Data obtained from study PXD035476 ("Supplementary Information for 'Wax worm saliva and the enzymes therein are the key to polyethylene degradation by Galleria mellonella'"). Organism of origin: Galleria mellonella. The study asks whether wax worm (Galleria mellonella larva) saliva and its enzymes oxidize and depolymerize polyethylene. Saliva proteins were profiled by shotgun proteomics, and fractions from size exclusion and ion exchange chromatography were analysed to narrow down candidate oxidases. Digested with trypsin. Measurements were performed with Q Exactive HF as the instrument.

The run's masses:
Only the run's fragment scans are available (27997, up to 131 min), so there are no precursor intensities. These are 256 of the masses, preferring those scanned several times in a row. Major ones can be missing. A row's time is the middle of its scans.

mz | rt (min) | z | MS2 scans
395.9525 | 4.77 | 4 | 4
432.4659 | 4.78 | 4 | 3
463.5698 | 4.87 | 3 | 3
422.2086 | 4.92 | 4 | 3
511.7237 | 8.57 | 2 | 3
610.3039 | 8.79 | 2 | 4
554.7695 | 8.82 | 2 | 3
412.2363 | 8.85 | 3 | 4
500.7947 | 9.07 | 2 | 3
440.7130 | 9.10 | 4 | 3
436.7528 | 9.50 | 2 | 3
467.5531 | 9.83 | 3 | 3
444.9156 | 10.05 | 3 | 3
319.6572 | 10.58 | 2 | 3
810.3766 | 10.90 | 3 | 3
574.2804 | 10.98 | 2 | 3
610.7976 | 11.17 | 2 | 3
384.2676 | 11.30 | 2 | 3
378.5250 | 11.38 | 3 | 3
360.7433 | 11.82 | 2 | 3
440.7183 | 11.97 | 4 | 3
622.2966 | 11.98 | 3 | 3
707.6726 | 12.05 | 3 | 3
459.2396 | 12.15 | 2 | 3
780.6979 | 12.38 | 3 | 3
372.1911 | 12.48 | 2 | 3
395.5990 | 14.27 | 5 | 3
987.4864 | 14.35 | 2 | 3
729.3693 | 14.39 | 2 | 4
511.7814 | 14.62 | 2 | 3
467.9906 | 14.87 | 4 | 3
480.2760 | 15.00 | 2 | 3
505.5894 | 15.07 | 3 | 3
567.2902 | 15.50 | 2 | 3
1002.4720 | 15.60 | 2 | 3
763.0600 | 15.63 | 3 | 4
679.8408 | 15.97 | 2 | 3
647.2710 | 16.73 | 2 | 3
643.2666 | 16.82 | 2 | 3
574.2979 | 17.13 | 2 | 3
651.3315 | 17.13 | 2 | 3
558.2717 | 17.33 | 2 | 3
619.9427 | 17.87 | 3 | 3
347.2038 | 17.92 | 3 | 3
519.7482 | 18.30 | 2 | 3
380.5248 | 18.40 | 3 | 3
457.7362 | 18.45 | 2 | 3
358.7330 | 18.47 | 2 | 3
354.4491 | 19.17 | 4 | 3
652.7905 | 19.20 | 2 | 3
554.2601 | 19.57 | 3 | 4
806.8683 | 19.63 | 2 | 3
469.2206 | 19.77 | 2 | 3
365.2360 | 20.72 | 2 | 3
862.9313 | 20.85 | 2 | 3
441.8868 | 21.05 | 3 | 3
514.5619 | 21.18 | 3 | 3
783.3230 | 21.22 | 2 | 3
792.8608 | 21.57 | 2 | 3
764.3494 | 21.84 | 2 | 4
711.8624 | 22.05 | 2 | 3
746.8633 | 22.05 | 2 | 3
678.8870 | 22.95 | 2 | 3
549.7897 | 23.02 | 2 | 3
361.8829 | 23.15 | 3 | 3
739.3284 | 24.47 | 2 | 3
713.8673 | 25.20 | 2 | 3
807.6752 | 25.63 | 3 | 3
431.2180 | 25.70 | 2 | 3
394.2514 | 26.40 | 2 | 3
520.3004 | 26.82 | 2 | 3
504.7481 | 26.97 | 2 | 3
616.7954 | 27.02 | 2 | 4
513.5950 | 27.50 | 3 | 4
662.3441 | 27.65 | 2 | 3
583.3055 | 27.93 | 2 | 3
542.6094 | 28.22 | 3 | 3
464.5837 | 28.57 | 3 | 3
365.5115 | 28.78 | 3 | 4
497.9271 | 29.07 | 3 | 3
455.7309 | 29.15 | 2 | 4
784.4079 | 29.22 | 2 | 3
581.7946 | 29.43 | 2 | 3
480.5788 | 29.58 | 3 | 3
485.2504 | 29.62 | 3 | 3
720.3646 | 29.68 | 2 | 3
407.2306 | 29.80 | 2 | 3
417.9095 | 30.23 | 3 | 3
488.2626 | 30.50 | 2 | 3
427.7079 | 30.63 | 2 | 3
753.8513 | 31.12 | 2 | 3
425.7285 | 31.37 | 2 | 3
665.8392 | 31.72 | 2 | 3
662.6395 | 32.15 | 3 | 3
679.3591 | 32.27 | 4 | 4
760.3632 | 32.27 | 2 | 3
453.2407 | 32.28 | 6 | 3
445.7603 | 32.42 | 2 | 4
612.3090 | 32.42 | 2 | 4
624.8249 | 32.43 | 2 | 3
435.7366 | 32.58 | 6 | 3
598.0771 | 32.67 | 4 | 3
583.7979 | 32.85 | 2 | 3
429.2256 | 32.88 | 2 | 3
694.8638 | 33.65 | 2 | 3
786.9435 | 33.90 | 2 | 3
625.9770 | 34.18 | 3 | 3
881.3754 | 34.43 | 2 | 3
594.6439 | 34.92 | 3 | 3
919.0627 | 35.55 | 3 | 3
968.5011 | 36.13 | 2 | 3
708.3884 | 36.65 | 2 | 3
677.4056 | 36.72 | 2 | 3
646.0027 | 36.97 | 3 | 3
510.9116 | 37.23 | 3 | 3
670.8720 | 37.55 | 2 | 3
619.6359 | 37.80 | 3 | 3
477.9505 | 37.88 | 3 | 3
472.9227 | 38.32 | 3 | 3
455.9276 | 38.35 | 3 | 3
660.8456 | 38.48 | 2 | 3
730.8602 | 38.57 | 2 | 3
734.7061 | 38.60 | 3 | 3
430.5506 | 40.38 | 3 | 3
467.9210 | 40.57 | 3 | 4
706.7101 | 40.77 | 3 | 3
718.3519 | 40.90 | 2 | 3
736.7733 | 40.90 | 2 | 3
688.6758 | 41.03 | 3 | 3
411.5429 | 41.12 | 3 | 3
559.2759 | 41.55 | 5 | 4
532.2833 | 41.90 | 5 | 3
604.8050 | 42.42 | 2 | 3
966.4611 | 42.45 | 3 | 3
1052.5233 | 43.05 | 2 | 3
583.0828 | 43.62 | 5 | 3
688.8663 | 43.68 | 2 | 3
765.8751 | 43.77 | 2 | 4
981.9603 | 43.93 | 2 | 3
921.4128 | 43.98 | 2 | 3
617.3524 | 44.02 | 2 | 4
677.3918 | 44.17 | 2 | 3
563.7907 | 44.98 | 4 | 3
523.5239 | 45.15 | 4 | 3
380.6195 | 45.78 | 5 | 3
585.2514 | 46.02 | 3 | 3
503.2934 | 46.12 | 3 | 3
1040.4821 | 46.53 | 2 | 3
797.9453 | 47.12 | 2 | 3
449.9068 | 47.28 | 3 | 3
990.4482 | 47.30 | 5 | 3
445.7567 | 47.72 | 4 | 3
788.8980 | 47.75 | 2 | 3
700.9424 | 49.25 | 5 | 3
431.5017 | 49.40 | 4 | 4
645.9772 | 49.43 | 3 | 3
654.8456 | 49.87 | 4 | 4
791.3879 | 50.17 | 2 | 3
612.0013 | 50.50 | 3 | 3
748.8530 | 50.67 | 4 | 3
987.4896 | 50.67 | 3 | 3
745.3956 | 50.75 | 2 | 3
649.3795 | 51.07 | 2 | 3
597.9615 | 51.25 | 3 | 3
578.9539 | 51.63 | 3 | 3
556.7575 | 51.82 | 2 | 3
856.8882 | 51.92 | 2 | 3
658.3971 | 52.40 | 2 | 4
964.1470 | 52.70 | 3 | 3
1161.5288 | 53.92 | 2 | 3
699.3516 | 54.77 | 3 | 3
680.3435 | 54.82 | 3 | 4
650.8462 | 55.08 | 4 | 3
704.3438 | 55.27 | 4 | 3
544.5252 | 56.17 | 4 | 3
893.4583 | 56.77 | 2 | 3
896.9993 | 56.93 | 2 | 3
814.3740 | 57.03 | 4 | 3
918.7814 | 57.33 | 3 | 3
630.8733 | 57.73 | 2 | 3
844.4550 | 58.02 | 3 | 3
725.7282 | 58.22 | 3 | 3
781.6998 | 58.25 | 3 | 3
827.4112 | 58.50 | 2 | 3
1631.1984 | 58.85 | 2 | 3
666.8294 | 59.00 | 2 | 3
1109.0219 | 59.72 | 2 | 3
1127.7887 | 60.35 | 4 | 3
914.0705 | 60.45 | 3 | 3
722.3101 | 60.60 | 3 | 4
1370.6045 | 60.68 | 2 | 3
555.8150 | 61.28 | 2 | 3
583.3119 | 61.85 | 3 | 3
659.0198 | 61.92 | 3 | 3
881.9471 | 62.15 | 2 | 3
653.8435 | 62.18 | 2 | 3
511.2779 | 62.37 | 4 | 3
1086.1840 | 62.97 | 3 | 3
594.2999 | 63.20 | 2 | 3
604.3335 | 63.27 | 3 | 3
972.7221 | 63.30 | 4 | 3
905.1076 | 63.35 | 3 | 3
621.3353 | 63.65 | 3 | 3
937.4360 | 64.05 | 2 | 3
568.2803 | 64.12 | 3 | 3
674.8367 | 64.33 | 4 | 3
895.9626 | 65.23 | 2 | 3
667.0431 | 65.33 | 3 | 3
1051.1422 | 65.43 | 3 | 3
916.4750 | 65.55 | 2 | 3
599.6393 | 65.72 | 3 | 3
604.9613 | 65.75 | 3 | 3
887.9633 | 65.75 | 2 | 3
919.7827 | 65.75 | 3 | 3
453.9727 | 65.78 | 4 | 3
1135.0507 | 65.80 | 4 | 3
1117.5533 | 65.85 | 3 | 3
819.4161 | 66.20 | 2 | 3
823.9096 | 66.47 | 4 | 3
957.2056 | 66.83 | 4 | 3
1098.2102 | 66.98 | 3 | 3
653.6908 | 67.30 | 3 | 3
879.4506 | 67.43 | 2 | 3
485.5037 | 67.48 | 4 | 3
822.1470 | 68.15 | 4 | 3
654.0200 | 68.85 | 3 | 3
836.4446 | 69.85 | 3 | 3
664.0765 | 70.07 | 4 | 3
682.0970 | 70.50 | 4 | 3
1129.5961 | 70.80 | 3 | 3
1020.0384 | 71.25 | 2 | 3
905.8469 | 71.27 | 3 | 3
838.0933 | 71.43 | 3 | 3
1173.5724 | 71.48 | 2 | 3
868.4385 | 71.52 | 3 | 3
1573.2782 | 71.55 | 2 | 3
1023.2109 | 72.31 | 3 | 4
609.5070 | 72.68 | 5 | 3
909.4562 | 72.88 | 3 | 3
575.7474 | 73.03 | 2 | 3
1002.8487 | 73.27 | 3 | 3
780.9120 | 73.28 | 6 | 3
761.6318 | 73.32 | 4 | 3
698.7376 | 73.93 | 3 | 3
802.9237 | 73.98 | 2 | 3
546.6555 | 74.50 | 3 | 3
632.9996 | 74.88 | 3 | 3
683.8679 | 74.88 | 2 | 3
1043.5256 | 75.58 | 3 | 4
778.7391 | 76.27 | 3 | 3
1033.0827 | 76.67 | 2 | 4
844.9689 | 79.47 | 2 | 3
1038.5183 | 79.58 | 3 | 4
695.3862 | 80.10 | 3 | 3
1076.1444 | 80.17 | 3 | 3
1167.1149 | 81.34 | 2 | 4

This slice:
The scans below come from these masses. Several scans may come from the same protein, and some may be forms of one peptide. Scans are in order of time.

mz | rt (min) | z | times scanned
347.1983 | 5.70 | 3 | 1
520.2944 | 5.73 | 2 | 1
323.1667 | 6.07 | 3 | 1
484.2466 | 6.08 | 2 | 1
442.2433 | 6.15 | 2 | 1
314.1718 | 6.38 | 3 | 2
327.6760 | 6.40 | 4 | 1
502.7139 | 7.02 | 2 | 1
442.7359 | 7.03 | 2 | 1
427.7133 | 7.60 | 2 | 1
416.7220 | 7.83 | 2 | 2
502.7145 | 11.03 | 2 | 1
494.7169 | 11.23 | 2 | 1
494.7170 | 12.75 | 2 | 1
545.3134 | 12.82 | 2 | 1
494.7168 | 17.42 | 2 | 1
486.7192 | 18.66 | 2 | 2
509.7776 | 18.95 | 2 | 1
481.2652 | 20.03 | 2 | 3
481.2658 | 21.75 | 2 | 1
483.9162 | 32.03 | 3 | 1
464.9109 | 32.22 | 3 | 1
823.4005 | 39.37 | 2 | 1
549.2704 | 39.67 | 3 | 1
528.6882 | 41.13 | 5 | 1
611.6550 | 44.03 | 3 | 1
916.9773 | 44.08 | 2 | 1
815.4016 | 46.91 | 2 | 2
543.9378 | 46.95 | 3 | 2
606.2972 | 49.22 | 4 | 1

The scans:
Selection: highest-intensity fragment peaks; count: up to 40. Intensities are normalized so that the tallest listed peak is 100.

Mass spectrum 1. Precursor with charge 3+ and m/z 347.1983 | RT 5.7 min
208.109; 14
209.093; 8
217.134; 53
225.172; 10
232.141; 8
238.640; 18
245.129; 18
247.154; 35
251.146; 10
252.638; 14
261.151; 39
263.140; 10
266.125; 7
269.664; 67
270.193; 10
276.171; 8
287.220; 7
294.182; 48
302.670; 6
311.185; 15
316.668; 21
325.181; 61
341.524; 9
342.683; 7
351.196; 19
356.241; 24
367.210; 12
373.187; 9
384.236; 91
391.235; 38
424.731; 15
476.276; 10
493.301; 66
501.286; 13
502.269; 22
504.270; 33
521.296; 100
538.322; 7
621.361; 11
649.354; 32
Putative peptide: RLNHQPFK
Certainty: 0.99
Next best: none found
Fragment ions: [(294.182, "y2"), (391.235, "y3"), (270.193, "b2"), (384.236, "b3"), (521.296, "b4"), (261.151, "b4++"), (649.354, "b5"), (325.181, "b5++"), (276.171, "y2-H2O"), (501.286, "y4-H2O"), (502.269, "y4-NH3"), (367.210, "b3-NH3"), (504.270, "b4-NH3"), (252.638, "b4-NH3++"), (316.668, "b5-NH3++"), (356.241, "a3"), (493.301, "a4"), (621.361, "a5"), (341.524, "prec-NH3+++"), (217.134, "internal-PF-CO"), (245.129, "internal-PF"), (266.125, "internal-HQ"), (373.187, "internal-QPF")]

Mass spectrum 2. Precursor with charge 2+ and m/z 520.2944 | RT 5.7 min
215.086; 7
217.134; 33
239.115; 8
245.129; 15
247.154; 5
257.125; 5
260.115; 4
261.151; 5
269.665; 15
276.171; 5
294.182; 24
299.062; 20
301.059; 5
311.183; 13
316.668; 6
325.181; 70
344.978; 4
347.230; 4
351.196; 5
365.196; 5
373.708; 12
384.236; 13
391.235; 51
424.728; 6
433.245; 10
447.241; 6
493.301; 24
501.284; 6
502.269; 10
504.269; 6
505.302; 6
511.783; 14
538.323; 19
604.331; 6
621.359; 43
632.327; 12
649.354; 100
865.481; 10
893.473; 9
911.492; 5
Same neutral mass as scan 1, in a different charge state and at about the same time. Shared peaks include scan 1's b3, b4++, b5, b5++, y2 and y3.
Putative peptide: RLNHQPFK
Certainty: 0.95
Next best: none found
Fragment ions: [(294.182, "y2"), (391.235, "y3"), (384.236, "b3"), (261.151, "b4++"), (649.354, "b5"), (325.181, "b5++"), (373.708, "b6++"), (893.473, "b7"), (447.241, "b7++"), (276.171, "y2-H2O"), (501.284, "y4-H2O"), (502.269, "y4-NH3"), (504.269, "b4-NH3"), (632.327, "b5-NH3"), (316.668, "b5-NH3++"), (365.196, "b6-NH3++"), (621.359, "a5"), (865.481, "a7"), (511.783, "prec-NH3++"), (217.134, "internal-PF-CO"), (245.129, "internal-PF")]

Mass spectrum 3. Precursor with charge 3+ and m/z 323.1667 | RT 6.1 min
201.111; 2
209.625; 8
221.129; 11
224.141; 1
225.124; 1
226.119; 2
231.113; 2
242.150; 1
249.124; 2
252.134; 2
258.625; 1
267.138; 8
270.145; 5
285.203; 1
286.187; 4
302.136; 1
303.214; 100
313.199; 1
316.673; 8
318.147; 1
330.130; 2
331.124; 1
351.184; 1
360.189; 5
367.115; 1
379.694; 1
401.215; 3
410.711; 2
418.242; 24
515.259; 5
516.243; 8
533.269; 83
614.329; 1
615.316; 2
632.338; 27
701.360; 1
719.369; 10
Putative peptide: FTSVN[+0.9840]DKR
Certainty: 0.99
Next best: none found
Fragment ions: [(303.214, "y2"), (418.242, "y3"), (209.625, "y3++"), (533.269, "y4"), (267.138, "y4++"), (632.338, "y5"), (316.673, "y5++"), (719.369, "y6"), (360.189, "y6++"), (410.711, "y7++"), (249.124, "b2"), (285.203, "y2-H2O"), (286.187, "y2-NH3"), (401.215, "y3-NH3"), (201.111, "y3-NH3++"), (515.259, "y4-H2O"), (516.243, "y4-NH3"), (258.625, "y4-NH3++"), (614.329, "y5-H2O"), (615.316, "y5-NH3"), (701.360, "y6-H2O"), (351.184, "y6-H2O++"), (231.113, "b2-H2O"), (318.147, "b3-H2O"), (221.129, "a2"), (302.136, "internal-SVN[+0.9840]"), (330.130, "internal-VN[+0.9840]D")]

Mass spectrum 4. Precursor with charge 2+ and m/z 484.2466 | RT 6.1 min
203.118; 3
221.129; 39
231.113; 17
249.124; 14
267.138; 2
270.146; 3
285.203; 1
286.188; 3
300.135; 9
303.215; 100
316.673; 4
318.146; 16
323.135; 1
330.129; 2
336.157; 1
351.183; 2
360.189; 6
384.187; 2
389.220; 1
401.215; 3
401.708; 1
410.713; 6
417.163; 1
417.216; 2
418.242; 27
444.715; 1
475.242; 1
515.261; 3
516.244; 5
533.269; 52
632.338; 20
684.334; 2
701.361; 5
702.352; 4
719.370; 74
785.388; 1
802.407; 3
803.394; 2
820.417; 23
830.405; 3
Same neutral mass as scan 3, at another charge and at about the same time. Shared peaks include scan 3's y3, y4, y4++, y5, y5++, y6, y6++ and y7++.
Putative peptide: FTSVN[+0.9840]DKR
Certainty: 0.99
Next best: none found
Fragment ions: [(303.215, "y2"), (418.242, "y3"), (533.269, "y4"), (267.138, "y4++"), (632.338, "y5"), (316.673, "y5++"), (719.370, "y6"), (360.189, "y6++"), (820.417, "y7"), (410.713, "y7++"), (249.124, "b2"), (336.157, "b3"), (285.203, "y2-H2O"), (286.188, "y2-NH3"), (401.215, "y3-NH3"), (515.261, "y4-H2O"), (516.244, "y4-NH3"), (701.361, "y6-H2O"), (351.183, "y6-H2O++"), (802.407, "y7-H2O"), (803.394, "y7-NH3"), (401.708, "y7-H2O++"), (231.113, "b2-H2O"), (318.146, "b3-H2O"), (417.216, "b4-H2O"), (221.129, "a2"), (475.242, "prec-H2O++"), (330.129, "internal-VN[+0.9840]D"), (417.163, "internal-SVN[+0.9840]D")]

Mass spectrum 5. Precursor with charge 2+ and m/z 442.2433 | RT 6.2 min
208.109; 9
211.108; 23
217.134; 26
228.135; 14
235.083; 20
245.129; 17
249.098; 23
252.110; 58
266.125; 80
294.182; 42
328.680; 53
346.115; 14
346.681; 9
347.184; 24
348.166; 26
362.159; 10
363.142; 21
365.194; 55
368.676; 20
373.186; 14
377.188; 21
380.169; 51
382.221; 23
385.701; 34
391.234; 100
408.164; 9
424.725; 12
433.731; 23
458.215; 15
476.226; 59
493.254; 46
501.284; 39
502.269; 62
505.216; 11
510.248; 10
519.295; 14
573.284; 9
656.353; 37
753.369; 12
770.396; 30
Against scan 1, the neutral mass is about 156.10 Da lighter. The peaks in common include that scan's y2 and y3. Shifted by that mass: that scan's b3 to 228.135 (b2 here), b4 to 365.194 (b3 here), b5 to 493.254 (b4 here).
Putative peptide: LNHQPFK
Certainty: 0.99
Next best: none found
Fragment ions: [(294.182, "y2"), (391.234, "y3"), (519.295, "y4"), (656.353, "y5"), (328.680, "y5++"), (770.396, "y6"), (385.701, "y6++"), (228.135, "b2"), (365.194, "b3"), (493.254, "b4"), (501.284, "y4-H2O"), (502.269, "y4-NH3"), (753.369, "y6-NH3"), (377.188, "y6-NH3++"), (211.108, "b2-NH3"), (347.184, "b3-H2O"), (348.166, "b3-NH3"), (476.226, "b4-NH3"), (573.284, "b5-NH3"), (433.731, "prec-NH3++"), (217.134, "internal-PF-CO"), (245.129, "internal-PF"), (252.110, "internal-NH"), (266.125, "internal-HQ"), (373.186, "internal-QPF"), (380.169, "internal-NHQ"), (510.248, "internal-HQPF")]

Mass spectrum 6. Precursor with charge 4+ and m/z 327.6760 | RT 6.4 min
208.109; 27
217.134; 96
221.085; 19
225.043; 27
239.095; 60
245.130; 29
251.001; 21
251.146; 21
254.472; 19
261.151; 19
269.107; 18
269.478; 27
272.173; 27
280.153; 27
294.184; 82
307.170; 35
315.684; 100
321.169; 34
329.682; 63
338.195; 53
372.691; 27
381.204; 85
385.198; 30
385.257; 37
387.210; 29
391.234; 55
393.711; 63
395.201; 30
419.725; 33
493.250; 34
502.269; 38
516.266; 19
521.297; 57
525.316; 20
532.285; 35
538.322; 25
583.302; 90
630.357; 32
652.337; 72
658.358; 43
Against scan 2, this peptide measures about 268.10 Da heavier. Shared peaks include that scan's y2 and y3. Moved by the same mass, divided by the ion's charge: that scan's b3 to 652.337 (b5 here), b4++ to 395.201 (b6++ here).
Putative peptide: MHRLNHQPFK
Certainty: 0.99
Next best: none found
Fragment ions: [(294.184, "y2"), (391.234, "y3"), (269.107, "b2"), (652.337, "b5"), (395.201, "b6++"), (502.269, "y4-NH3")]

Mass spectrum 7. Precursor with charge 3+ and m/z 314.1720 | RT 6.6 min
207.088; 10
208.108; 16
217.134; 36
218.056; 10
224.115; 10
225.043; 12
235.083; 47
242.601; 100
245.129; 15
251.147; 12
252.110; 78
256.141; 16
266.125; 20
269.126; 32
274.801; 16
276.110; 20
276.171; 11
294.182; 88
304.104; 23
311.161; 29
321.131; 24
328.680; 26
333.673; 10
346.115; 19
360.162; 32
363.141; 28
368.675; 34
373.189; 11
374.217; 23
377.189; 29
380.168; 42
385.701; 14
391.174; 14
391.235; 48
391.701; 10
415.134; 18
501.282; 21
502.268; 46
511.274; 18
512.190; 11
Compared with scan 5, the neutral mass is about 57.02 Da heavier. Shared peaks include scan 5's y2, y3, y5++ and y6++.
Putative peptide: [+57.0215]-LNHQPFK
Certainty: 0.85
Next best: none found
Fragment ions: [(294.182, "y2"), (391.235, "y3"), (328.680, "y5++"), (385.701, "y6++"), (276.171, "y2-H2O"), (501.282, "y4-H2O"), (502.268, "y4-NH3"), (377.189, "y6-NH3++"), (373.189, "internal-QPF"), (380.168, "internal-NHQ")]

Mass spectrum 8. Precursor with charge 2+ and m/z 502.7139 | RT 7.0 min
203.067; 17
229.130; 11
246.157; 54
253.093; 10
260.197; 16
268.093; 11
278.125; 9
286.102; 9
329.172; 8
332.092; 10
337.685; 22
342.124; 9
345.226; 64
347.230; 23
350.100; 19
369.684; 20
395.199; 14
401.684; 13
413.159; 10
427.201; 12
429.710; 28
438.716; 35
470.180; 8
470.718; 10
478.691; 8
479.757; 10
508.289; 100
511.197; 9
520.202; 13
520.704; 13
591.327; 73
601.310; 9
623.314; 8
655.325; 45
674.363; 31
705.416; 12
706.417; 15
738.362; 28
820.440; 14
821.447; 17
Putative peptide: SDM[+15.9949]M[+15.9949]YVAR
Certainty: 0.99
Next best: none found
Fragment ions: [(246.157, "y2"), (345.226, "y3"), (508.289, "y4"), (655.325, "y5"), (401.684, "y6++"), (203.067, "b2"), (350.100, "b3"), (229.130, "y2-NH3"), (591.327, "y5-CH4SO"), (738.362, "y6-CH4SO"), (369.684, "y6-CH4SO++"), (286.102, "b3-CH4SO"), (332.092, "b3-H2O"), (470.718, "prec-CH4SO++")]

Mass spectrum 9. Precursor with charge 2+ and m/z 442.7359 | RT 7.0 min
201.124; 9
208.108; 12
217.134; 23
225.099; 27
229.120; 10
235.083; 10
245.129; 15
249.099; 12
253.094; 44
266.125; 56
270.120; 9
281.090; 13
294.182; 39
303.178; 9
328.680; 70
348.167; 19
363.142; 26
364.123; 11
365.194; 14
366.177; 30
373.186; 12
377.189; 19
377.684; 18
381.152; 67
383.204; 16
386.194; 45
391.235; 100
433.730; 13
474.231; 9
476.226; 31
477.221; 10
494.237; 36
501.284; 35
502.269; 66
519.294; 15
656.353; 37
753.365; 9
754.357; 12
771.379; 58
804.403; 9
Against scan 5, the neutral mass is about 0.99 Da heavier. Shared peaks include that scan's y2, y3, y4, y5 and y5++. Shifted by that mass, divided by the ion's charge: scan 5's b2 to 229.120, b3 to 366.177, b4 to 494.237, y6 to 771.379, y6++ to 386.194.
Putative peptide: LN[+0.9840]HQPFK
Certainty: 0.99
Next best: none found
Fragment ions: [(294.182, "y2"), (391.235, "y3"), (519.294, "y4"), (656.353, "y5"), (328.680, "y5++"), (771.379, "y6"), (386.194, "y6++"), (229.120, "b2"), (366.177, "b3"), (494.237, "b4"), (501.284, "y4-H2O"), (502.269, "y4-NH3"), (754.357, "y6-NH3"), (377.684, "y6-NH3++"), (348.167, "b3-H2O"), (476.226, "b4-H2O"), (201.124, "a2"), (433.730, "prec-H2O++"), (217.134, "internal-PF-CO"), (225.099, "internal-N[+0.9840]H-CO"), (245.129, "internal-PF"), (253.094, "internal-N[+0.9840]H"), (266.125, "internal-HQ"), (373.186, "internal-QPF"), (381.152, "internal-N[+0.9840]HQ")]

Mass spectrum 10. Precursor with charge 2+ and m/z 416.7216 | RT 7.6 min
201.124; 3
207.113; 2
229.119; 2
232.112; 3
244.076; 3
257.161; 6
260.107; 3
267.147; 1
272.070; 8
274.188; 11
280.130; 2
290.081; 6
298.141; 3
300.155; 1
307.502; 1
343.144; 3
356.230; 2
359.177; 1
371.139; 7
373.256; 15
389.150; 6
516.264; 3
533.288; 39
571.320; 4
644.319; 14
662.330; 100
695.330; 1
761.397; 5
Putative peptide: AVEC[+57.0215]VVR
Certainty: 0.99
Next best: none found
Fragment ions: [(274.188, "y2"), (373.256, "y3"), (533.288, "y4"), (267.147, "y4++"), (662.330, "y5"), (761.397, "y6"), (300.155, "b3"), (257.161, "y2-NH3"), (356.230, "y3-NH3"), (516.264, "y4-NH3"), (644.319, "y5-H2O"), (201.124, "internal-VE-CO"), (229.119, "internal-VE"), (232.112, "internal-C[+57.0215]V-CO"), (260.107, "internal-C[+57.0215]V"), (272.070, "internal-EC[+57.0215]-H2O"), (290.081, "internal-EC[+57.0215]"), (359.177, "internal-C[+57.0215]VV"), (371.139, "internal-VEC[+57.0215]-H2O"), (389.150, "internal-VEC[+57.0215]")]

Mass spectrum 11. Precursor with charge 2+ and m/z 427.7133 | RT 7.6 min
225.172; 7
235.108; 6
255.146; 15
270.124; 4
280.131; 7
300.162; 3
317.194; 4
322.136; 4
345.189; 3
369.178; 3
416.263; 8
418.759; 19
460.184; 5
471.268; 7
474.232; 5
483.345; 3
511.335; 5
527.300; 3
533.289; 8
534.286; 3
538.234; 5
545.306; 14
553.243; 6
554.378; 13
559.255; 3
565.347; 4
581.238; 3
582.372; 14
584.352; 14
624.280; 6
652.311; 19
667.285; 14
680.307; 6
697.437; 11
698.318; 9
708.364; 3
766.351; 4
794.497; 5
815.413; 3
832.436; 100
Putative peptide: AVEC[+57.0215]VVR plus a sodium ion in place of a proton (+21.982 Da), site not determined
Certainty: 0.30
Next best: none found
Fragment ions: [(533.289, "y4"), (322.136, "b3"), (581.238, "b5"), (680.307, "b6"), (667.285, "y5-NH3"), (766.351, "y6-NH3"), (553.243, "a5"), (652.311, "a6")]

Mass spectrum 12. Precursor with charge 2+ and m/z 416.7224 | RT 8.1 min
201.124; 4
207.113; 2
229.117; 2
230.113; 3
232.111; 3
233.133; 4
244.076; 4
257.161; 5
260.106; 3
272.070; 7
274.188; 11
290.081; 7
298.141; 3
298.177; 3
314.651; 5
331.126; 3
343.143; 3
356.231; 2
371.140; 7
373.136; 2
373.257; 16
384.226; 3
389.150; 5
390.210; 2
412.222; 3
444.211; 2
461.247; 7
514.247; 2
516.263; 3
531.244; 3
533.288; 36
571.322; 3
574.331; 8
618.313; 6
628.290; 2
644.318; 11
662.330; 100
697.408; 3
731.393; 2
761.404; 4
The same precursor as scan 10. Recurring here: scan 10's y2, y3, y4, y5 and y6.
Putative peptide: AVEC[+57.0215]VVR
Certainty: 0.99
Next best: none found
Fragment ions: [(274.188, "y2"), (373.257, "y3"), (533.288, "y4"), (662.330, "y5"), (761.404, "y6"), (257.161, "y2-NH3"), (356.231, "y3-NH3"), (516.263, "y4-NH3"), (644.318, "y5-H2O"), (201.124, "internal-VE-CO"), (229.117, "internal-VE"), (232.111, "internal-C[+57.0215]V-CO"), (260.106, "internal-C[+57.0215]V"), (272.070, "internal-EC[+57.0215]-H2O"), (290.081, "internal-EC[+57.0215]"), (371.140, "internal-VEC[+57.0215]-H2O"), (389.150, "internal-VEC[+57.0215]")]

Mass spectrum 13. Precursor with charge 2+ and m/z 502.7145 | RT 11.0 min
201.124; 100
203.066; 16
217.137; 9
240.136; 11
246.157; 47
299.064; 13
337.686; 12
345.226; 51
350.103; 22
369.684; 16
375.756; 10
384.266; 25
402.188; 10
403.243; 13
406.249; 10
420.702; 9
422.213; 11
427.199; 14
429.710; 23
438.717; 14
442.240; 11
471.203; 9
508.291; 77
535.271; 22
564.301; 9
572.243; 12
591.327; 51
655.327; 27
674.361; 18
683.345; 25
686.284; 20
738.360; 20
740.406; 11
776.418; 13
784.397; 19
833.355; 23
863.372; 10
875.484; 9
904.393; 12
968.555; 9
The same precursor as scan 8, but 4 min later. The peaks in common include that scan's b2, b3, y2, y3, y4 and y5.
Putative peptide: SDM[+15.9949]M[+15.9949]YVAR
Certainty: 0.99
Next best: none found
Fragment ions: [(246.157, "y2"), (345.226, "y3"), (508.291, "y4"), (655.327, "y5"), (203.066, "b2"), (350.103, "b3"), (591.327, "y5-CH4SO"), (738.360, "y6-CH4SO")]

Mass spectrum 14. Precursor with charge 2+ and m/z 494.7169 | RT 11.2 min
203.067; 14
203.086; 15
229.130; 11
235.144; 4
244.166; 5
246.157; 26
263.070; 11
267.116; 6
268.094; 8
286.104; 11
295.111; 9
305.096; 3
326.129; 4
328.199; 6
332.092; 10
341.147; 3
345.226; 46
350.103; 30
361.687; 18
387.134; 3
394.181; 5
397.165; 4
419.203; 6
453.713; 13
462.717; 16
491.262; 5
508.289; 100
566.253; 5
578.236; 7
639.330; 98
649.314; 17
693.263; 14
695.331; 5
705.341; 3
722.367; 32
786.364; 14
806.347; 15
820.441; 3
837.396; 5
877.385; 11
Against scan 8, this peptide measures about 15.99 Da lighter. Shared peaks include that scan's b2, b3, y2, y3 and y4. Shifted by that mass: scan 8's y5 to 639.330.
Putative peptide: SDM[+15.9949]MYVAR
Certainty: 0.99
Next best: none found
Fragment ions: [(246.157, "y2"), (345.226, "y3"), (508.289, "y4"), (639.330, "y5"), (786.364, "y6"), (203.067, "b2"), (350.103, "b3"), (229.130, "y2-NH3"), (328.199, "y3-NH3"), (491.262, "y4-NH3"), (722.367, "y6-CH4SO"), (837.396, "y7-CH4SO"), (286.104, "b3-CH4SO"), (332.092, "b3-H2O"), (462.717, "prec-CH4SO++"), (263.070, "internal-DM[+15.9949]"), (267.116, "internal-MY-CO"), (295.111, "internal-MY"), (394.181, "internal-MYV")]

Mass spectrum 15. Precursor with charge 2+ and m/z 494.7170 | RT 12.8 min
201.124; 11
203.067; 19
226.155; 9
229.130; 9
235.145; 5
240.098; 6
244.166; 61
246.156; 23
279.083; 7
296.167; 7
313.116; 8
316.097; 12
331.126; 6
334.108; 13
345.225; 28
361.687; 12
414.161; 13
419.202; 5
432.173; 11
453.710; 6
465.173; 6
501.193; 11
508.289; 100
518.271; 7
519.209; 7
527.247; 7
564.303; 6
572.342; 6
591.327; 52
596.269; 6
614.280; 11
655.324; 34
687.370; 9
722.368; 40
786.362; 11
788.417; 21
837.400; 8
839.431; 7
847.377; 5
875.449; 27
The same precursor as scan 14, but 2 min later. A modification may sit on another residue here, which would move the fragments between the two sites. Recurring here: scan 14's b2, y2, y3, y4 and y6.
Putative peptide: SDMM[+15.9949]YVAR
Certainty: 0.99
Next best: none found
Fragment ions: [(246.156, "y2"), (345.225, "y3"), (508.289, "y4"), (655.324, "y5"), (786.362, "y6"), (203.067, "b2"), (334.108, "b3"), (229.130, "y2-NH3"), (591.327, "y5-CH4SO"), (722.368, "y6-CH4SO"), (316.097, "b3-H2O")]

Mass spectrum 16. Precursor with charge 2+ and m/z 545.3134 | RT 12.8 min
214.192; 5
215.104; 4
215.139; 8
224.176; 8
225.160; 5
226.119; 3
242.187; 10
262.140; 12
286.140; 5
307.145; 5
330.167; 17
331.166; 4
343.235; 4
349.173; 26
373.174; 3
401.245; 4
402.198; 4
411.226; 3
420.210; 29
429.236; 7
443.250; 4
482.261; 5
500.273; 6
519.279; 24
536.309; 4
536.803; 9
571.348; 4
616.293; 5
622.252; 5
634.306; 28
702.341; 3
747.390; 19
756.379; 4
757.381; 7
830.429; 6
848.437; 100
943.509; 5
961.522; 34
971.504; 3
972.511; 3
Putative peptide: KITIDVASDK
Certainty: 0.99
Next best: none found
Fragment ions: [(262.140, "y2"), (349.173, "y3"), (420.210, "y4"), (519.279, "y5"), (634.306, "y6"), (747.390, "y7"), (848.437, "y8"), (961.522, "y9"), (242.187, "b2"), (343.235, "b3"), (571.348, "b5"), (943.509, "b9"), (331.166, "y3-H2O"), (402.198, "y4-H2O"), (616.293, "y6-H2O"), (830.429, "y8-H2O"), (224.176, "b2-H2O"), (225.160, "b2-NH3"), (214.192, "a2"), (536.309, "prec-H2O++"), (536.803, "prec-NH3++"), (215.104, "internal-DV"), (215.139, "internal-IT"), (286.140, "internal-DVA"), (330.167, "internal-TID"), (373.174, "internal-DVAS"), (429.236, "internal-TIDV"), (443.250, "internal-ITID")]

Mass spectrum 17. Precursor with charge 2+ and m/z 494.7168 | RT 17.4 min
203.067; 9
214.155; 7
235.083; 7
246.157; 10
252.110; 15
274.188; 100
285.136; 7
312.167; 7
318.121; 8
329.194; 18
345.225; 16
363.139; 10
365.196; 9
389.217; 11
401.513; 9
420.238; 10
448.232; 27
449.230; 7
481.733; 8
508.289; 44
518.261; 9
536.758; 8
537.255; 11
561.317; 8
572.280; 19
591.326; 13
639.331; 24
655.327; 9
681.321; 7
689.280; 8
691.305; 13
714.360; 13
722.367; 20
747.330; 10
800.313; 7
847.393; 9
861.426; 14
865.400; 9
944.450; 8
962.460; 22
Same precursor as scan 14, but 6 min later. Shared peaks include scan 14's b2, y2, y3, y4 and y5.
Putative peptide: SDM[+15.9949]MYVAR
Certainty: 0.70
Next best: SDMM[+15.9949]YVAR - 0.30
The fragments leave the site open.
Fragment ions (best match): [(246.157, "y2"), (345.225, "y3"), (508.289, "y4"), (639.331, "y5"), (203.067, "b2"), (722.367, "y6-CH4SO")]

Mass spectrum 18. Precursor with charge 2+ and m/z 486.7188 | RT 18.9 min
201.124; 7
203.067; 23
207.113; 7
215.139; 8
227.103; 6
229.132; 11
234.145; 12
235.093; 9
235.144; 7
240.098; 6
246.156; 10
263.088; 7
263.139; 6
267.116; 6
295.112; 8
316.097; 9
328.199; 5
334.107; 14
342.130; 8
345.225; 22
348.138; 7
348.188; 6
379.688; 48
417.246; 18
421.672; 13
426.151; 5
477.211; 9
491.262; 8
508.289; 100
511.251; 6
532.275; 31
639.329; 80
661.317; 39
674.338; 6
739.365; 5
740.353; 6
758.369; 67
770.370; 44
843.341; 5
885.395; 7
Compared with scan 14, the neutral mass is about 16.00 Da lighter. Recurring here: scan 14's b2, y2, y3, y4 and y5. Moved by the same mass: that scan's b3 to 334.107, y6 to 770.370.
Putative peptide: SDMMYVAR
Certainty: 0.99
Next best: none found
Fragment ions: [(246.156, "y2"), (345.225, "y3"), (508.289, "y4"), (639.329, "y5"), (770.370, "y6"), (885.395, "y7"), (203.067, "b2"), (334.107, "b3"), (229.132, "y2-NH3"), (328.199, "y3-NH3"), (491.262, "y4-NH3"), (316.097, "b3-H2O"), (235.093, "internal-MM-CO"), (235.144, "internal-YV-CO"), (263.088, "internal-MM"), (263.139, "internal-YV"), (267.116, "internal-MY-CO"), (295.112, "internal-MY"), (426.151, "internal-MMY")]
Probable co-eluting peptide: LTPEDIER [z=2] - b2 215.139, y3 417.246, y4 532.275, y5 661.317, y6 758.369

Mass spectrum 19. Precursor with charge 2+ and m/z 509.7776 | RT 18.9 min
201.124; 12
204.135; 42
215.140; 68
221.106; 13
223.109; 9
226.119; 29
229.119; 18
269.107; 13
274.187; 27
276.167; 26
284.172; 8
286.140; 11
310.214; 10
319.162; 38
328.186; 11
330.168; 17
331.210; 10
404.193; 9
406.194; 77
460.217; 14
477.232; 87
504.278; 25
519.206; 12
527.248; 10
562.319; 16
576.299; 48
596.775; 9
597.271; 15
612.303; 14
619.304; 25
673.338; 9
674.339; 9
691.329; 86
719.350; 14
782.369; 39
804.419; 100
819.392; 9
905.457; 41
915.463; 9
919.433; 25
Putative peptide: ITIDVASDK[+57.0215]
Certainty: 0.45
Next best: ITIDVASD[+57.0215]K - 0.25
The fragments leave the site open.
Fragment ions (best match): [(204.135, "y1"), (319.162, "y2"), (406.194, "y3"), (477.232, "y4"), (576.299, "y5"), (691.329, "y6"), (804.419, "y7"), (905.457, "y8"), (215.140, "b2"), (310.214, "b3-H2O"), (201.124, "internal-ID-CO"), (229.119, "internal-ID"), (286.140, "internal-DVA"), (328.186, "internal-IDV"), (330.168, "internal-TID")]

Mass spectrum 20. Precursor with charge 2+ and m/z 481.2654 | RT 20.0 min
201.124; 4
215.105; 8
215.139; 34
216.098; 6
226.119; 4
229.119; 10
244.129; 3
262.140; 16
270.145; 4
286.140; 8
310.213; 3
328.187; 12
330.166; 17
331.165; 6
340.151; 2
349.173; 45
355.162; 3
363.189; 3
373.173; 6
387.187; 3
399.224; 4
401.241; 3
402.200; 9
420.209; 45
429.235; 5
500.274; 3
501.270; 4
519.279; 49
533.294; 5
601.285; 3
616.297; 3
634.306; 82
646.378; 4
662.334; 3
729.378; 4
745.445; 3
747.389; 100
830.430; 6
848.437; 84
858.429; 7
Against scan 16, this peptide measures about 128.10 Da lighter. Recurring here: that scan's y2, y3, y4, y5, y6, y7 and y8. Shifted by that mass: scan 16's b3 to 215.139 (b2 here).
Putative peptide: ITIDVASDK
Certainty: 0.99
Next best: none found
Fragment ions: [(262.140, "y2"), (349.173, "y3"), (420.209, "y4"), (519.279, "y5"), (634.306, "y6"), (747.389, "y7"), (848.437, "y8"), (215.139, "b2"), (244.129, "y2-H2O"), (331.165, "y3-H2O"), (402.200, "y4-H2O"), (501.270, "y5-H2O"), (616.297, "y6-H2O"), (729.378, "y7-H2O"), (830.430, "y8-H2O"), (310.213, "b3-H2O"), (201.124, "internal-ID-CO"), (215.105, "internal-DV"), (229.119, "internal-ID"), (286.140, "internal-DVA"), (328.187, "internal-IDV"), (330.166, "internal-TID"), (373.173, "internal-DVAS"), (399.224, "internal-IDVA"), (429.235, "internal-TIDV")]

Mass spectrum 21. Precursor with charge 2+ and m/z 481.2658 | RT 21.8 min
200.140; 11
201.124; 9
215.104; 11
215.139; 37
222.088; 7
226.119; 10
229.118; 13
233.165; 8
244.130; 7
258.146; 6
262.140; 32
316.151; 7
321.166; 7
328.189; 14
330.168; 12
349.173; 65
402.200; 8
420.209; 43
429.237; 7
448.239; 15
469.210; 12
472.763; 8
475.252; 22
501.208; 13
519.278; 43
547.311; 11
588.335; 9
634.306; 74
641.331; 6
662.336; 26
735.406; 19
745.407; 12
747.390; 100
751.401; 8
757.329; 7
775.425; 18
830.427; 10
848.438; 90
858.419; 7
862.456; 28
Same precursor as scan 20, but 2 min later. The peaks in common include scan 20's b2, y2, y3, y4, y5, y6, y7 and y8.
Putative peptide: ITIDVASDK
Certainty: 0.99
Next best: none found
Fragment ions: [(262.140, "y2"), (349.173, "y3"), (420.209, "y4"), (519.278, "y5"), (634.306, "y6"), (747.390, "y7"), (848.438, "y8"), (215.139, "b2"), (244.130, "y2-H2O"), (402.200, "y4-H2O"), (830.427, "y8-H2O"), (201.124, "internal-ID-CO"), (215.104, "internal-DV"), (229.118, "internal-ID"), (258.146, "internal-VAS"), (328.189, "internal-IDV"), (330.168, "internal-TID"), (429.237, "internal-TIDV")]

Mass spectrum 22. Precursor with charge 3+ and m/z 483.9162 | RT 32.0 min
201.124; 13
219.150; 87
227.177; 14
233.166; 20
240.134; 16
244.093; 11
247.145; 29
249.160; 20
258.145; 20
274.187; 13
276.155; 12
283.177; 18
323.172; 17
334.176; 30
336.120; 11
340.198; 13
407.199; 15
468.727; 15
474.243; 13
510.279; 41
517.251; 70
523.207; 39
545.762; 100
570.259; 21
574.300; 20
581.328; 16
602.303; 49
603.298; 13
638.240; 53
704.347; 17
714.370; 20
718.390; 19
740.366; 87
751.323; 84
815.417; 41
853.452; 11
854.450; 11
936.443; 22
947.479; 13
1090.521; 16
Putative peptide: VFLGPK[+57.0215]LDC[+57.0215]MGR
Certainty: 0.90
Next best: none found
Fragment ions: [(523.207, "y4"), (638.240, "y5"), (751.323, "y6"), (936.443, "y7"), (468.727, "y7++"), (517.251, "y8++"), (1090.521, "y9"), (545.762, "y9++"), (602.303, "y10++"), (247.145, "b2"), (219.150, "a2"), (283.177, "internal-PK[+57.0215]"), (340.198, "internal-GPK[+57.0215]")]

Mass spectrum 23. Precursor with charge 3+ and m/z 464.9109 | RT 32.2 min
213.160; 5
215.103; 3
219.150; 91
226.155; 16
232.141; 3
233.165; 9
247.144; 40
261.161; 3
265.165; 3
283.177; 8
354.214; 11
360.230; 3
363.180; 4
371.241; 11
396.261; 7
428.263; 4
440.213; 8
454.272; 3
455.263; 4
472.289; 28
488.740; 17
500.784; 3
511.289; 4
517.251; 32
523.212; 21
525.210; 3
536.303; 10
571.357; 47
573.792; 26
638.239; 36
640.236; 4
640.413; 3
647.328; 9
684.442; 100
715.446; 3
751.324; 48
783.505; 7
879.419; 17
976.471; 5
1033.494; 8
Against scan 22, this peptide measures about 57.02 Da lighter. Recurring here: that scan's b2, y4, y5 and y6. Moved by the same mass, divided by the ion's charge: that scan's y7 to 879.419, y7++ to 440.213, y8++ to 488.740, y9 to 1033.494, y9++ to 517.251.
Putative peptide: VFLGPKLDC[+57.0215]MGR
Certainty: 0.99
Next best: none found
Fragment ions: [(232.141, "y2"), (363.180, "y3"), (523.212, "y4"), (638.239, "y5"), (751.324, "y6"), (879.419, "y7"), (440.213, "y7++"), (976.471, "y8"), (488.740, "y8++"), (1033.494, "y9"), (517.251, "y9++"), (573.792, "y10++"), (647.328, "y11++"), (247.144, "b2"), (360.230, "b3"), (219.150, "a2"), (226.155, "internal-PK"), (233.165, "internal-FL-CO"), (261.161, "internal-FL"), (283.177, "internal-GPK"), (396.261, "internal-LGPK")]

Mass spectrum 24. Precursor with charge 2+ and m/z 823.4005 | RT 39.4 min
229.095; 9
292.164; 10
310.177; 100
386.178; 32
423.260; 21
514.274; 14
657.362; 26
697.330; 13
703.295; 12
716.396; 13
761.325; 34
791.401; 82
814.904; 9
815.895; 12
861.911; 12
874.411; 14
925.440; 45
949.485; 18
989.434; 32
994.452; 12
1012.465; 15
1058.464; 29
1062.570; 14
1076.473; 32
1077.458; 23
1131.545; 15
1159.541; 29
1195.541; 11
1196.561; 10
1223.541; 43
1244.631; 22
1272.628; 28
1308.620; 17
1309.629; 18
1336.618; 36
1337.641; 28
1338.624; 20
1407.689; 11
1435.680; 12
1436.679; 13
Putative peptide: RNDM[+15.9949]VEIDSFLYK
Certainty: 0.99
Next best: none found
Fragment ions: [(310.177, "y2"), (423.260, "y3"), (657.362, "y5"), (386.178, "b3"), (761.325, "b6"), (874.411, "b7"), (989.434, "b8"), (1076.473, "b9"), (1223.541, "b10"), (1336.618, "b11"), (292.164, "y2-H2O"), (697.330, "b6-CH4SO"), (925.440, "b8-CH4SO"), (1012.465, "b9-CH4SO"), (1058.464, "b9-H2O"), (1159.541, "b10-CH4SO"), (1272.628, "b11-CH4SO"), (1435.680, "b12-CH4SO"), (1195.541, "a10"), (1308.620, "a11"), (791.401, "prec-CH4SO++"), (1309.629, "a11 13C"), (1436.679, "b12-CH4SO 13C")]

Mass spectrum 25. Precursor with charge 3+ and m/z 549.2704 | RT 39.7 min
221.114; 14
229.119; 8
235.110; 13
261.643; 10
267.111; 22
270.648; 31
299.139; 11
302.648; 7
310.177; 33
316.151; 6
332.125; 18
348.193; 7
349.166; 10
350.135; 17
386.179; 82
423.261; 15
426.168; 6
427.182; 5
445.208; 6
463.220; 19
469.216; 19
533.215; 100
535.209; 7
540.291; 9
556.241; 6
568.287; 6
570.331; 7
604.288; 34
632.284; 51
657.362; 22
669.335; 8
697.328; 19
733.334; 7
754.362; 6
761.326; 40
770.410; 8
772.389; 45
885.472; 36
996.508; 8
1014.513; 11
The same neutral mass as scan 24, at another charge and at about the same time. Shared peaks include scan 24's b3, b6, y2, y3 and y5.
Putative peptide: RNDM[+15.9949]VEIDSFLYK
Certainty: 0.99
Next best: none found
Fragment ions: [(310.177, "y2"), (423.261, "y3"), (570.331, "y4"), (657.362, "y5"), (772.389, "y6"), (885.472, "y7"), (1014.513, "y8"), (386.179, "b3"), (533.215, "b4"), (267.111, "b4++"), (632.284, "b5"), (761.326, "b6"), (996.508, "y8-H2O"), (469.216, "b4-CH4SO"), (568.287, "b5-CH4SO"), (697.328, "b6-CH4SO"), (604.288, "a5"), (733.334, "a6"), (229.119, "internal-VE"), (235.110, "internal-SF"), (316.151, "internal-IDS"), (332.125, "internal-DSF-H2O"), (348.193, "internal-SFL"), (350.135, "internal-DSF"), (463.220, "internal-IDSF")]

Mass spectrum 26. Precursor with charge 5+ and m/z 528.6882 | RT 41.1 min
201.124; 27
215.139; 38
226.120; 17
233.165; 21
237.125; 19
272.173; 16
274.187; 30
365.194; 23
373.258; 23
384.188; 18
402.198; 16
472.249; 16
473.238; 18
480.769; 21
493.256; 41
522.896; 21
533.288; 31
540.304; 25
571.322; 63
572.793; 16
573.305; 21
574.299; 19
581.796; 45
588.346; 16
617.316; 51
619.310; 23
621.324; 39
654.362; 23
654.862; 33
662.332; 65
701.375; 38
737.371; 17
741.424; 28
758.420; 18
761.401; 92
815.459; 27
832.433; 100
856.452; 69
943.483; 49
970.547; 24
Relative to scan 12, this peptide measures about 1806.97 Da heavier. Shared peaks include that scan's y2, y3, y4, y5 and y6.
Putative peptide: LNHQPFKITIDVASDKAVEC[+57.0215]VVR
Certainty: 0.99
Next best: none found
Fragment ions: [(274.187, "y2"), (373.258, "y3"), (533.288, "y4"), (662.332, "y5"), (761.401, "y6"), (832.433, "y7"), (480.769, "y8++"), (581.796, "y10++"), (617.316, "y11++"), (365.194, "b3"), (493.256, "b4"), (737.371, "b6"), (540.304, "b9++"), (654.362, "b11++"), (472.249, "y8-NH3++"), (572.793, "y10-H2O++"), (215.139, "internal-IT"), (226.120, "internal-QP"), (402.198, "internal-ASDK"), (654.862, "b11++ 13C")]

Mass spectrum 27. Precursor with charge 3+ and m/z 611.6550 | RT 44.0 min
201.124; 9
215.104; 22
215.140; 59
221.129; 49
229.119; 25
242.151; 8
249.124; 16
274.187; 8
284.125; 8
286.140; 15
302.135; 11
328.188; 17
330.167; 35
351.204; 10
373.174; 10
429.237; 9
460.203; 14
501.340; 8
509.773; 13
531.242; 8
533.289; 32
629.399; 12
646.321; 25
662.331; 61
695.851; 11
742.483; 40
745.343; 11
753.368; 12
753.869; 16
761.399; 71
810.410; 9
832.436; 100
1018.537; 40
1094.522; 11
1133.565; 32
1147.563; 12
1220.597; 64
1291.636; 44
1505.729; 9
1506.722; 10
Against scan 26, this peptide measures about 806.46 Da lighter. Shared peaks include scan 26's y2, y4, y5, y6 and y7.
Putative peptide: ITIDVASDK[+58.0055]AVEC[+57.0215]VVR
Certainty: 0.75
Next best: none found
Fragment ions: [(274.187, "y2"), (533.289, "y4"), (662.331, "y5"), (761.399, "y6"), (832.436, "y7"), (1018.537, "y8"), (509.773, "y8++"), (1133.565, "y9"), (1220.597, "y10"), (1291.636, "y11"), (646.321, "y11++"), (695.851, "y12++"), (1505.729, "y13"), (753.368, "y13++"), (215.140, "b2"), (201.124, "internal-ID-CO"), (215.104, "internal-DV"), (229.119, "internal-ID"), (286.140, "internal-DVA"), (302.135, "internal-DK[+58.0055]"), (328.188, "internal-IDV"), (330.167, "internal-TID"), (373.174, "internal-DK[+58.0055]A"), (429.237, "internal-TIDV"), (460.203, "internal-ASDK[+58.0055]"), (753.869, "y13++ 13C"), (1506.722, "y13 13C")]

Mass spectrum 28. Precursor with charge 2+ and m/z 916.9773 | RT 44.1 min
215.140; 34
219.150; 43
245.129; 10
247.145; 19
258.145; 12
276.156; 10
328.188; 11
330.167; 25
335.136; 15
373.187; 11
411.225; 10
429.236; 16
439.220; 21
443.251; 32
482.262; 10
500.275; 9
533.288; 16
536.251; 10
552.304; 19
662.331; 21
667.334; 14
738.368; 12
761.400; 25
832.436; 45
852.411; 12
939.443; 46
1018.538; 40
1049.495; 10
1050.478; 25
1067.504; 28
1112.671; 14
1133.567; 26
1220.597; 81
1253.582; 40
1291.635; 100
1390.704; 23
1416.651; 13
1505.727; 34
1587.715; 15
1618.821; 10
Compared with scan 26, the neutral mass is about 806.46 Da lighter. The peaks in common include scan 26's y4, y5, y6 and y7.
Putative peptide: ITIDVASDK[+58.0055]AVEC[+57.0215]VVR
Certainty: 0.75
Next best: none found
Fragment ions: [(533.288, "y4"), (662.331, "y5"), (761.400, "y6"), (832.436, "y7"), (1018.538, "y8"), (1133.567, "y9"), (1220.597, "y10"), (1291.635, "y11"), (1390.704, "y12"), (1505.727, "y13"), (1618.821, "y14"), (215.140, "b2"), (443.251, "b4"), (258.145, "internal-K[+58.0055]A"), (328.188, "internal-IDV"), (330.167, "internal-TID"), (429.236, "internal-TIDV")]

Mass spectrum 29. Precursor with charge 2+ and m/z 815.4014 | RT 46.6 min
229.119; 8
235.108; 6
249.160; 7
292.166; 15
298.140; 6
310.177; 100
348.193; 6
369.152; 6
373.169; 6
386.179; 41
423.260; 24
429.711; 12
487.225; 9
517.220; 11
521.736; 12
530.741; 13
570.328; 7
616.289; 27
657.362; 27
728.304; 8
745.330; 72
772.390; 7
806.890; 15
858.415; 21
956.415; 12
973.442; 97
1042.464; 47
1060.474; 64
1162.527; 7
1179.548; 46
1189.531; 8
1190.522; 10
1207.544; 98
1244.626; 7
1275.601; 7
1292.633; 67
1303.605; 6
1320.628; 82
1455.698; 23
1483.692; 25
Relative to scan 24, this peptide measures about 16.00 Da lighter. The peaks in common include that scan's b3, y2, y3 and y5. Moved by the same mass: that scan's b6 to 745.330, b7 to 858.415, b8 to 973.442, b9 to 1060.474, b10 to 1207.544.
Putative peptide: RNDMVEIDSFLYK
Certainty: 0.99
Next best: none found
Fragment ions: [(310.177, "y2"), (423.260, "y3"), (570.328, "y4"), (657.362, "y5"), (772.390, "y6"), (1244.626, "y10"), (386.179, "b3"), (517.220, "b4"), (616.289, "b5"), (745.330, "b6"), (373.169, "b6++"), (858.415, "b7"), (429.711, "b7++"), (973.442, "b8"), (487.225, "b8++"), (1060.474, "b9"), (530.741, "b9++"), (1207.544, "b10"), (1320.628, "b11"), (1483.692, "b12"), (292.166, "y2-H2O"), (369.152, "b3-NH3"), (728.304, "b6-NH3"), (956.415, "b8-NH3"), (1042.464, "b9-H2O"), (521.736, "b9-H2O++"), (1189.531, "b10-H2O"), (1190.522, "b10-NH3"), (1303.605, "b11-NH3"), (1179.548, "a10"), (1292.633, "a11"), (1455.698, "a12"), (806.890, "prec-NH3++"), (229.119, "internal-VE"), (235.108, "internal-SF"), (348.193, "internal-SFL")]

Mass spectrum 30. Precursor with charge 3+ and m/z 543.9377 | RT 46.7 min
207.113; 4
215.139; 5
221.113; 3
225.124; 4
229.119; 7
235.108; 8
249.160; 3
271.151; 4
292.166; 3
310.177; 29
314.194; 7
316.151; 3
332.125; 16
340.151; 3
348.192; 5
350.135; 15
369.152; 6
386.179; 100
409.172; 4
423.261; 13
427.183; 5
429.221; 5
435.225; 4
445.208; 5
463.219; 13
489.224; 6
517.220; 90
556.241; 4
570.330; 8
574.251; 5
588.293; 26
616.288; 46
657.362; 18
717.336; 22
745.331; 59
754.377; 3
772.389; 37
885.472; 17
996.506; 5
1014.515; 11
Same neutral mass as scan 29, in a different charge state and at about the same time. Shared peaks include that scan's b4, b5, b6, y2, y3, y4, y5 and y6.
Putative peptide: RNDMVEIDSFLYK
Certainty: 0.99
Next best: none found
Fragment ions: [(310.177, "y2"), (423.261, "y3"), (570.330, "y4"), (657.362, "y5"), (772.389, "y6"), (885.472, "y7"), (1014.515, "y8"), (271.151, "b2"), (386.179, "b3"), (517.220, "b4"), (616.288, "b5"), (745.331, "b6"), (292.166, "y2-H2O"), (754.377, "y6-H2O"), (996.506, "y8-H2O"), (369.152, "b3-NH3"), (489.224, "a4"), (588.293, "a5"), (717.336, "a6"), (207.113, "internal-SF-CO"), (229.119, "internal-VE"), (235.108, "internal-SF"), (316.151, "internal-IDS"), (332.125, "internal-DSF-H2O"), (348.192, "internal-SFL"), (350.135, "internal-DSF"), (463.219, "internal-IDSF")]

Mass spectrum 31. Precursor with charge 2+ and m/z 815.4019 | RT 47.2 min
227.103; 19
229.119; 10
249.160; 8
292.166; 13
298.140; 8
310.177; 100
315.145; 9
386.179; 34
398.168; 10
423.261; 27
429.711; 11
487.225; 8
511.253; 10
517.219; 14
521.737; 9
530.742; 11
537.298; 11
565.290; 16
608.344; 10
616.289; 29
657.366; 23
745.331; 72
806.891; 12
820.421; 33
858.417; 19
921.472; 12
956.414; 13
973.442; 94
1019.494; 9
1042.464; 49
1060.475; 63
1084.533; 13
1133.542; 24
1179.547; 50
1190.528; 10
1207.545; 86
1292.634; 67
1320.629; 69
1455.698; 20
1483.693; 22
The same precursor as scan 29. The peaks in common include that scan's b9, b9++, b10, b11, b12, y2, y3 and y5.
Putative peptide: RNDMVEIDSFLYK
Certainty: 0.99
Next best: none found
Fragment ions: [(310.177, "y2"), (423.261, "y3"), (657.366, "y5"), (386.179, "b3"), (517.219, "b4"), (616.289, "b5"), (745.331, "b6"), (858.417, "b7"), (429.711, "b7++"), (973.442, "b8"), (487.225, "b8++"), (1060.475, "b9"), (530.742, "b9++"), (1207.545, "b10"), (1320.629, "b11"), (1483.693, "b12"), (292.166, "y2-H2O"), (1455.698, "y12-H2O"), (956.414, "b8-NH3"), (1042.464, "b9-H2O"), (521.737, "b9-H2O++"), (1190.528, "b10-NH3"), (1179.547, "a10"), (1292.634, "a11"), (806.891, "prec-NH3++"), (229.119, "internal-VE"), (511.253, "internal-SFLY")]

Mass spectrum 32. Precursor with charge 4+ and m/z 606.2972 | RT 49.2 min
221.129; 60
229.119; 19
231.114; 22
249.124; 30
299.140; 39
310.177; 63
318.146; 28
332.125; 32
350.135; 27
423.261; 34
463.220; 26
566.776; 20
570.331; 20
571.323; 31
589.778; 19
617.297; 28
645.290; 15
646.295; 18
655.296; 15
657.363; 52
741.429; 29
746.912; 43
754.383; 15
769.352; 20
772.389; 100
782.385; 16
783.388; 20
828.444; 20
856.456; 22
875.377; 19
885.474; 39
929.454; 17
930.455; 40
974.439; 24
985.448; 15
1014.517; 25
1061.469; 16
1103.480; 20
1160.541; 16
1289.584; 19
Putative peptide: FTSVNDKRN[+0.9840]DMVEIDSFLYK
Certainty: 0.50
Next best: FTSVN[+0.9840]DKRNDMVEIDSFLYK - 0.45
The fragments leave the site open.
Fragment ions (best match): [(310.177, "y2"), (423.261, "y3"), (570.331, "y4"), (657.363, "y5"), (772.389, "y6"), (885.474, "y7"), (1014.517, "y8"), (249.124, "b2"), (589.778, "b10++"), (655.296, "b11++"), (769.352, "b13++"), (754.383, "y6-H2O"), (231.114, "b2-H2O"), (318.146, "b3-H2O"), (1160.541, "b10-H2O"), (221.129, "a2"), (229.119, "internal-VE"), (332.125, "internal-DSF-H2O"), (350.135, "internal-DSF"), (463.220, "internal-IDSF")]

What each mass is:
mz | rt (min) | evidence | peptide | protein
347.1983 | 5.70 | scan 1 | RLNHQPFK | Basic juvenile hormone-suppressible protein 1 (A0A6J1WF64)
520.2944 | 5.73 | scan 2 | RLNHQPFK | Basic juvenile hormone-suppressible protein 1 (A0A6J1WF64)
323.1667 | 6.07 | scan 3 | FTSVN[+0.9840]DKR | Basic juvenile hormone-suppressible protein 1 (A0A6J1WF64)
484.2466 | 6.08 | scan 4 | FTSVN[+0.9840]DKR | Basic juvenile hormone-suppressible protein 1 (A0A6J1WF64)
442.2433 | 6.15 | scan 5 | LNHQPFK | Basic juvenile hormone-suppressible protein 1 (A0A6J1WF64)
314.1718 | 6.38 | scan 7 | [+57.0215]-LNHQPFK | Basic juvenile hormone-suppressible protein 1 (A0A6J1WF64)
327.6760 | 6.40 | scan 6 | MHRLNHQPFK | Basic juvenile hormone-suppressible protein 1 (A0A6J1WF64)
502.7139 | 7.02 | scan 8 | SDM[+15.9949]M[+15.9949]YVAR | Basic juvenile hormone-suppressible protein 1 (A0A6J1WF64)
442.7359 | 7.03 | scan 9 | LN[+0.9840]HQPFK | Basic juvenile hormone-suppressible protein 1 (A0A6J1WF64)
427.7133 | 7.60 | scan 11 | AVEC[+57.0215]VVR, carrying a sodium ion in place of a proton (+21.982 Da) at an undetermined site (only a guess) | Basic juvenile hormone-suppressible protein 1 (A0A6J1WF64), if the peptide is right
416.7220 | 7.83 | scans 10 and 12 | AVEC[+57.0215]VVR | Basic juvenile hormone-suppressible protein 1 (A0A6J1WF64)
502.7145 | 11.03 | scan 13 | SDM[+15.9949]M[+15.9949]YVAR | Basic juvenile hormone-suppressible protein 1 (A0A6J1WF64)
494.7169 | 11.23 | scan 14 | SDM[+15.9949]MYVAR | Basic juvenile hormone-suppressible protein 1 (A0A6J1WF64)
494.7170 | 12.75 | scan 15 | SDMM[+15.9949]YVAR | Basic juvenile hormone-suppressible protein 1 (A0A6J1WF64)
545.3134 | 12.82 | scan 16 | KITIDVASDK | Basic juvenile hormone-suppressible protein 1 (A0A6J1WF64)
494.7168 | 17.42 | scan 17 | SDM[+15.9949]MYVAR (site uncertain) | Basic juvenile hormone-suppressible protein 1 (A0A6J1WF64)
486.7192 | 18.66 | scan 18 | SDMMYVAR | Basic juvenile hormone-suppressible protein 1 (A0A6J1WF64)
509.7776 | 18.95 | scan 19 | ITIDVASDK[+57.0215] (only a guess) | Basic juvenile hormone-suppressible protein 1 (A0A6J1WF64), if the peptide is right
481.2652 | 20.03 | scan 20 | ITIDVASDK | Basic juvenile hormone-suppressible protein 1 (A0A6J1WF64)
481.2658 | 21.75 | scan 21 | ITIDVASDK | Basic juvenile hormone-suppressible protein 1 (A0A6J1WF64)
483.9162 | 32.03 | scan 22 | VFLGPK[+57.0215]LDC[+57.0215]MGR | Basic juvenile hormone-suppressible protein 1 (A0A6J1WF64)
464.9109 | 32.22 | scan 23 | VFLGPKLDC[+57.0215]MGR | Basic juvenile hormone-suppressible protein 1 (A0A6J1WF64)
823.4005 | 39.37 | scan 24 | RNDM[+15.9949]VEIDSFLYK | Basic juvenile hormone-suppressible protein 1 (A0A6J1WF64)
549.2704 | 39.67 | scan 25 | RNDM[+15.9949]VEIDSFLYK | Basic juvenile hormone-suppressible protein 1 (A0A6J1WF64)
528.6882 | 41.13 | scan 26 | LNHQPFKITIDVASDKAVEC[+57.0215]VVR | Basic juvenile hormone-suppressible protein 1 (A0A6J1WF64)
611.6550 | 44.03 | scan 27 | ITIDVASDK[+58.0055]AVEC[+57.0215]VVR (uncertain) | Basic juvenile hormone-suppressible protein 1 (A0A6J1WF64), if the peptide is right
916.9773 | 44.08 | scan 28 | ITIDVASDK[+58.0055]AVEC[+57.0215]VVR (uncertain) | Basic juvenile hormone-suppressible protein 1 (A0A6J1WF64), if the peptide is right
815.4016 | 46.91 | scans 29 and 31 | RNDMVEIDSFLYK | Basic juvenile hormone-suppressible protein 1 (A0A6J1WF64)
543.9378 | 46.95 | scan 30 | RNDMVEIDSFLYK | Basic juvenile hormone-suppressible protein 1 (A0A6J1WF64)
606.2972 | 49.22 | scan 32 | FTSVNDKRN[+0.9840]DMVEIDSFLYK (site uncertain) | Basic juvenile hormone-suppressible protein 1 (A0A6J1WF64)

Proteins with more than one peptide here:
- Scans 1, 2, 3, 4, 5, 6, 7, 8, 9, 10, 12, 13, 14, 15, 16, 17, 18, 20, 21, 22, 23, 24, 25, 26, 29, 30, 31 and 32: 12 peptides of Basic juvenile hormone-suppressible protein 1 (LOC113509921, A0A6J1WF64). These scans cover residues 502-567 of its 752 residues. Scans 11, 19, 27 and 28 may belong here too.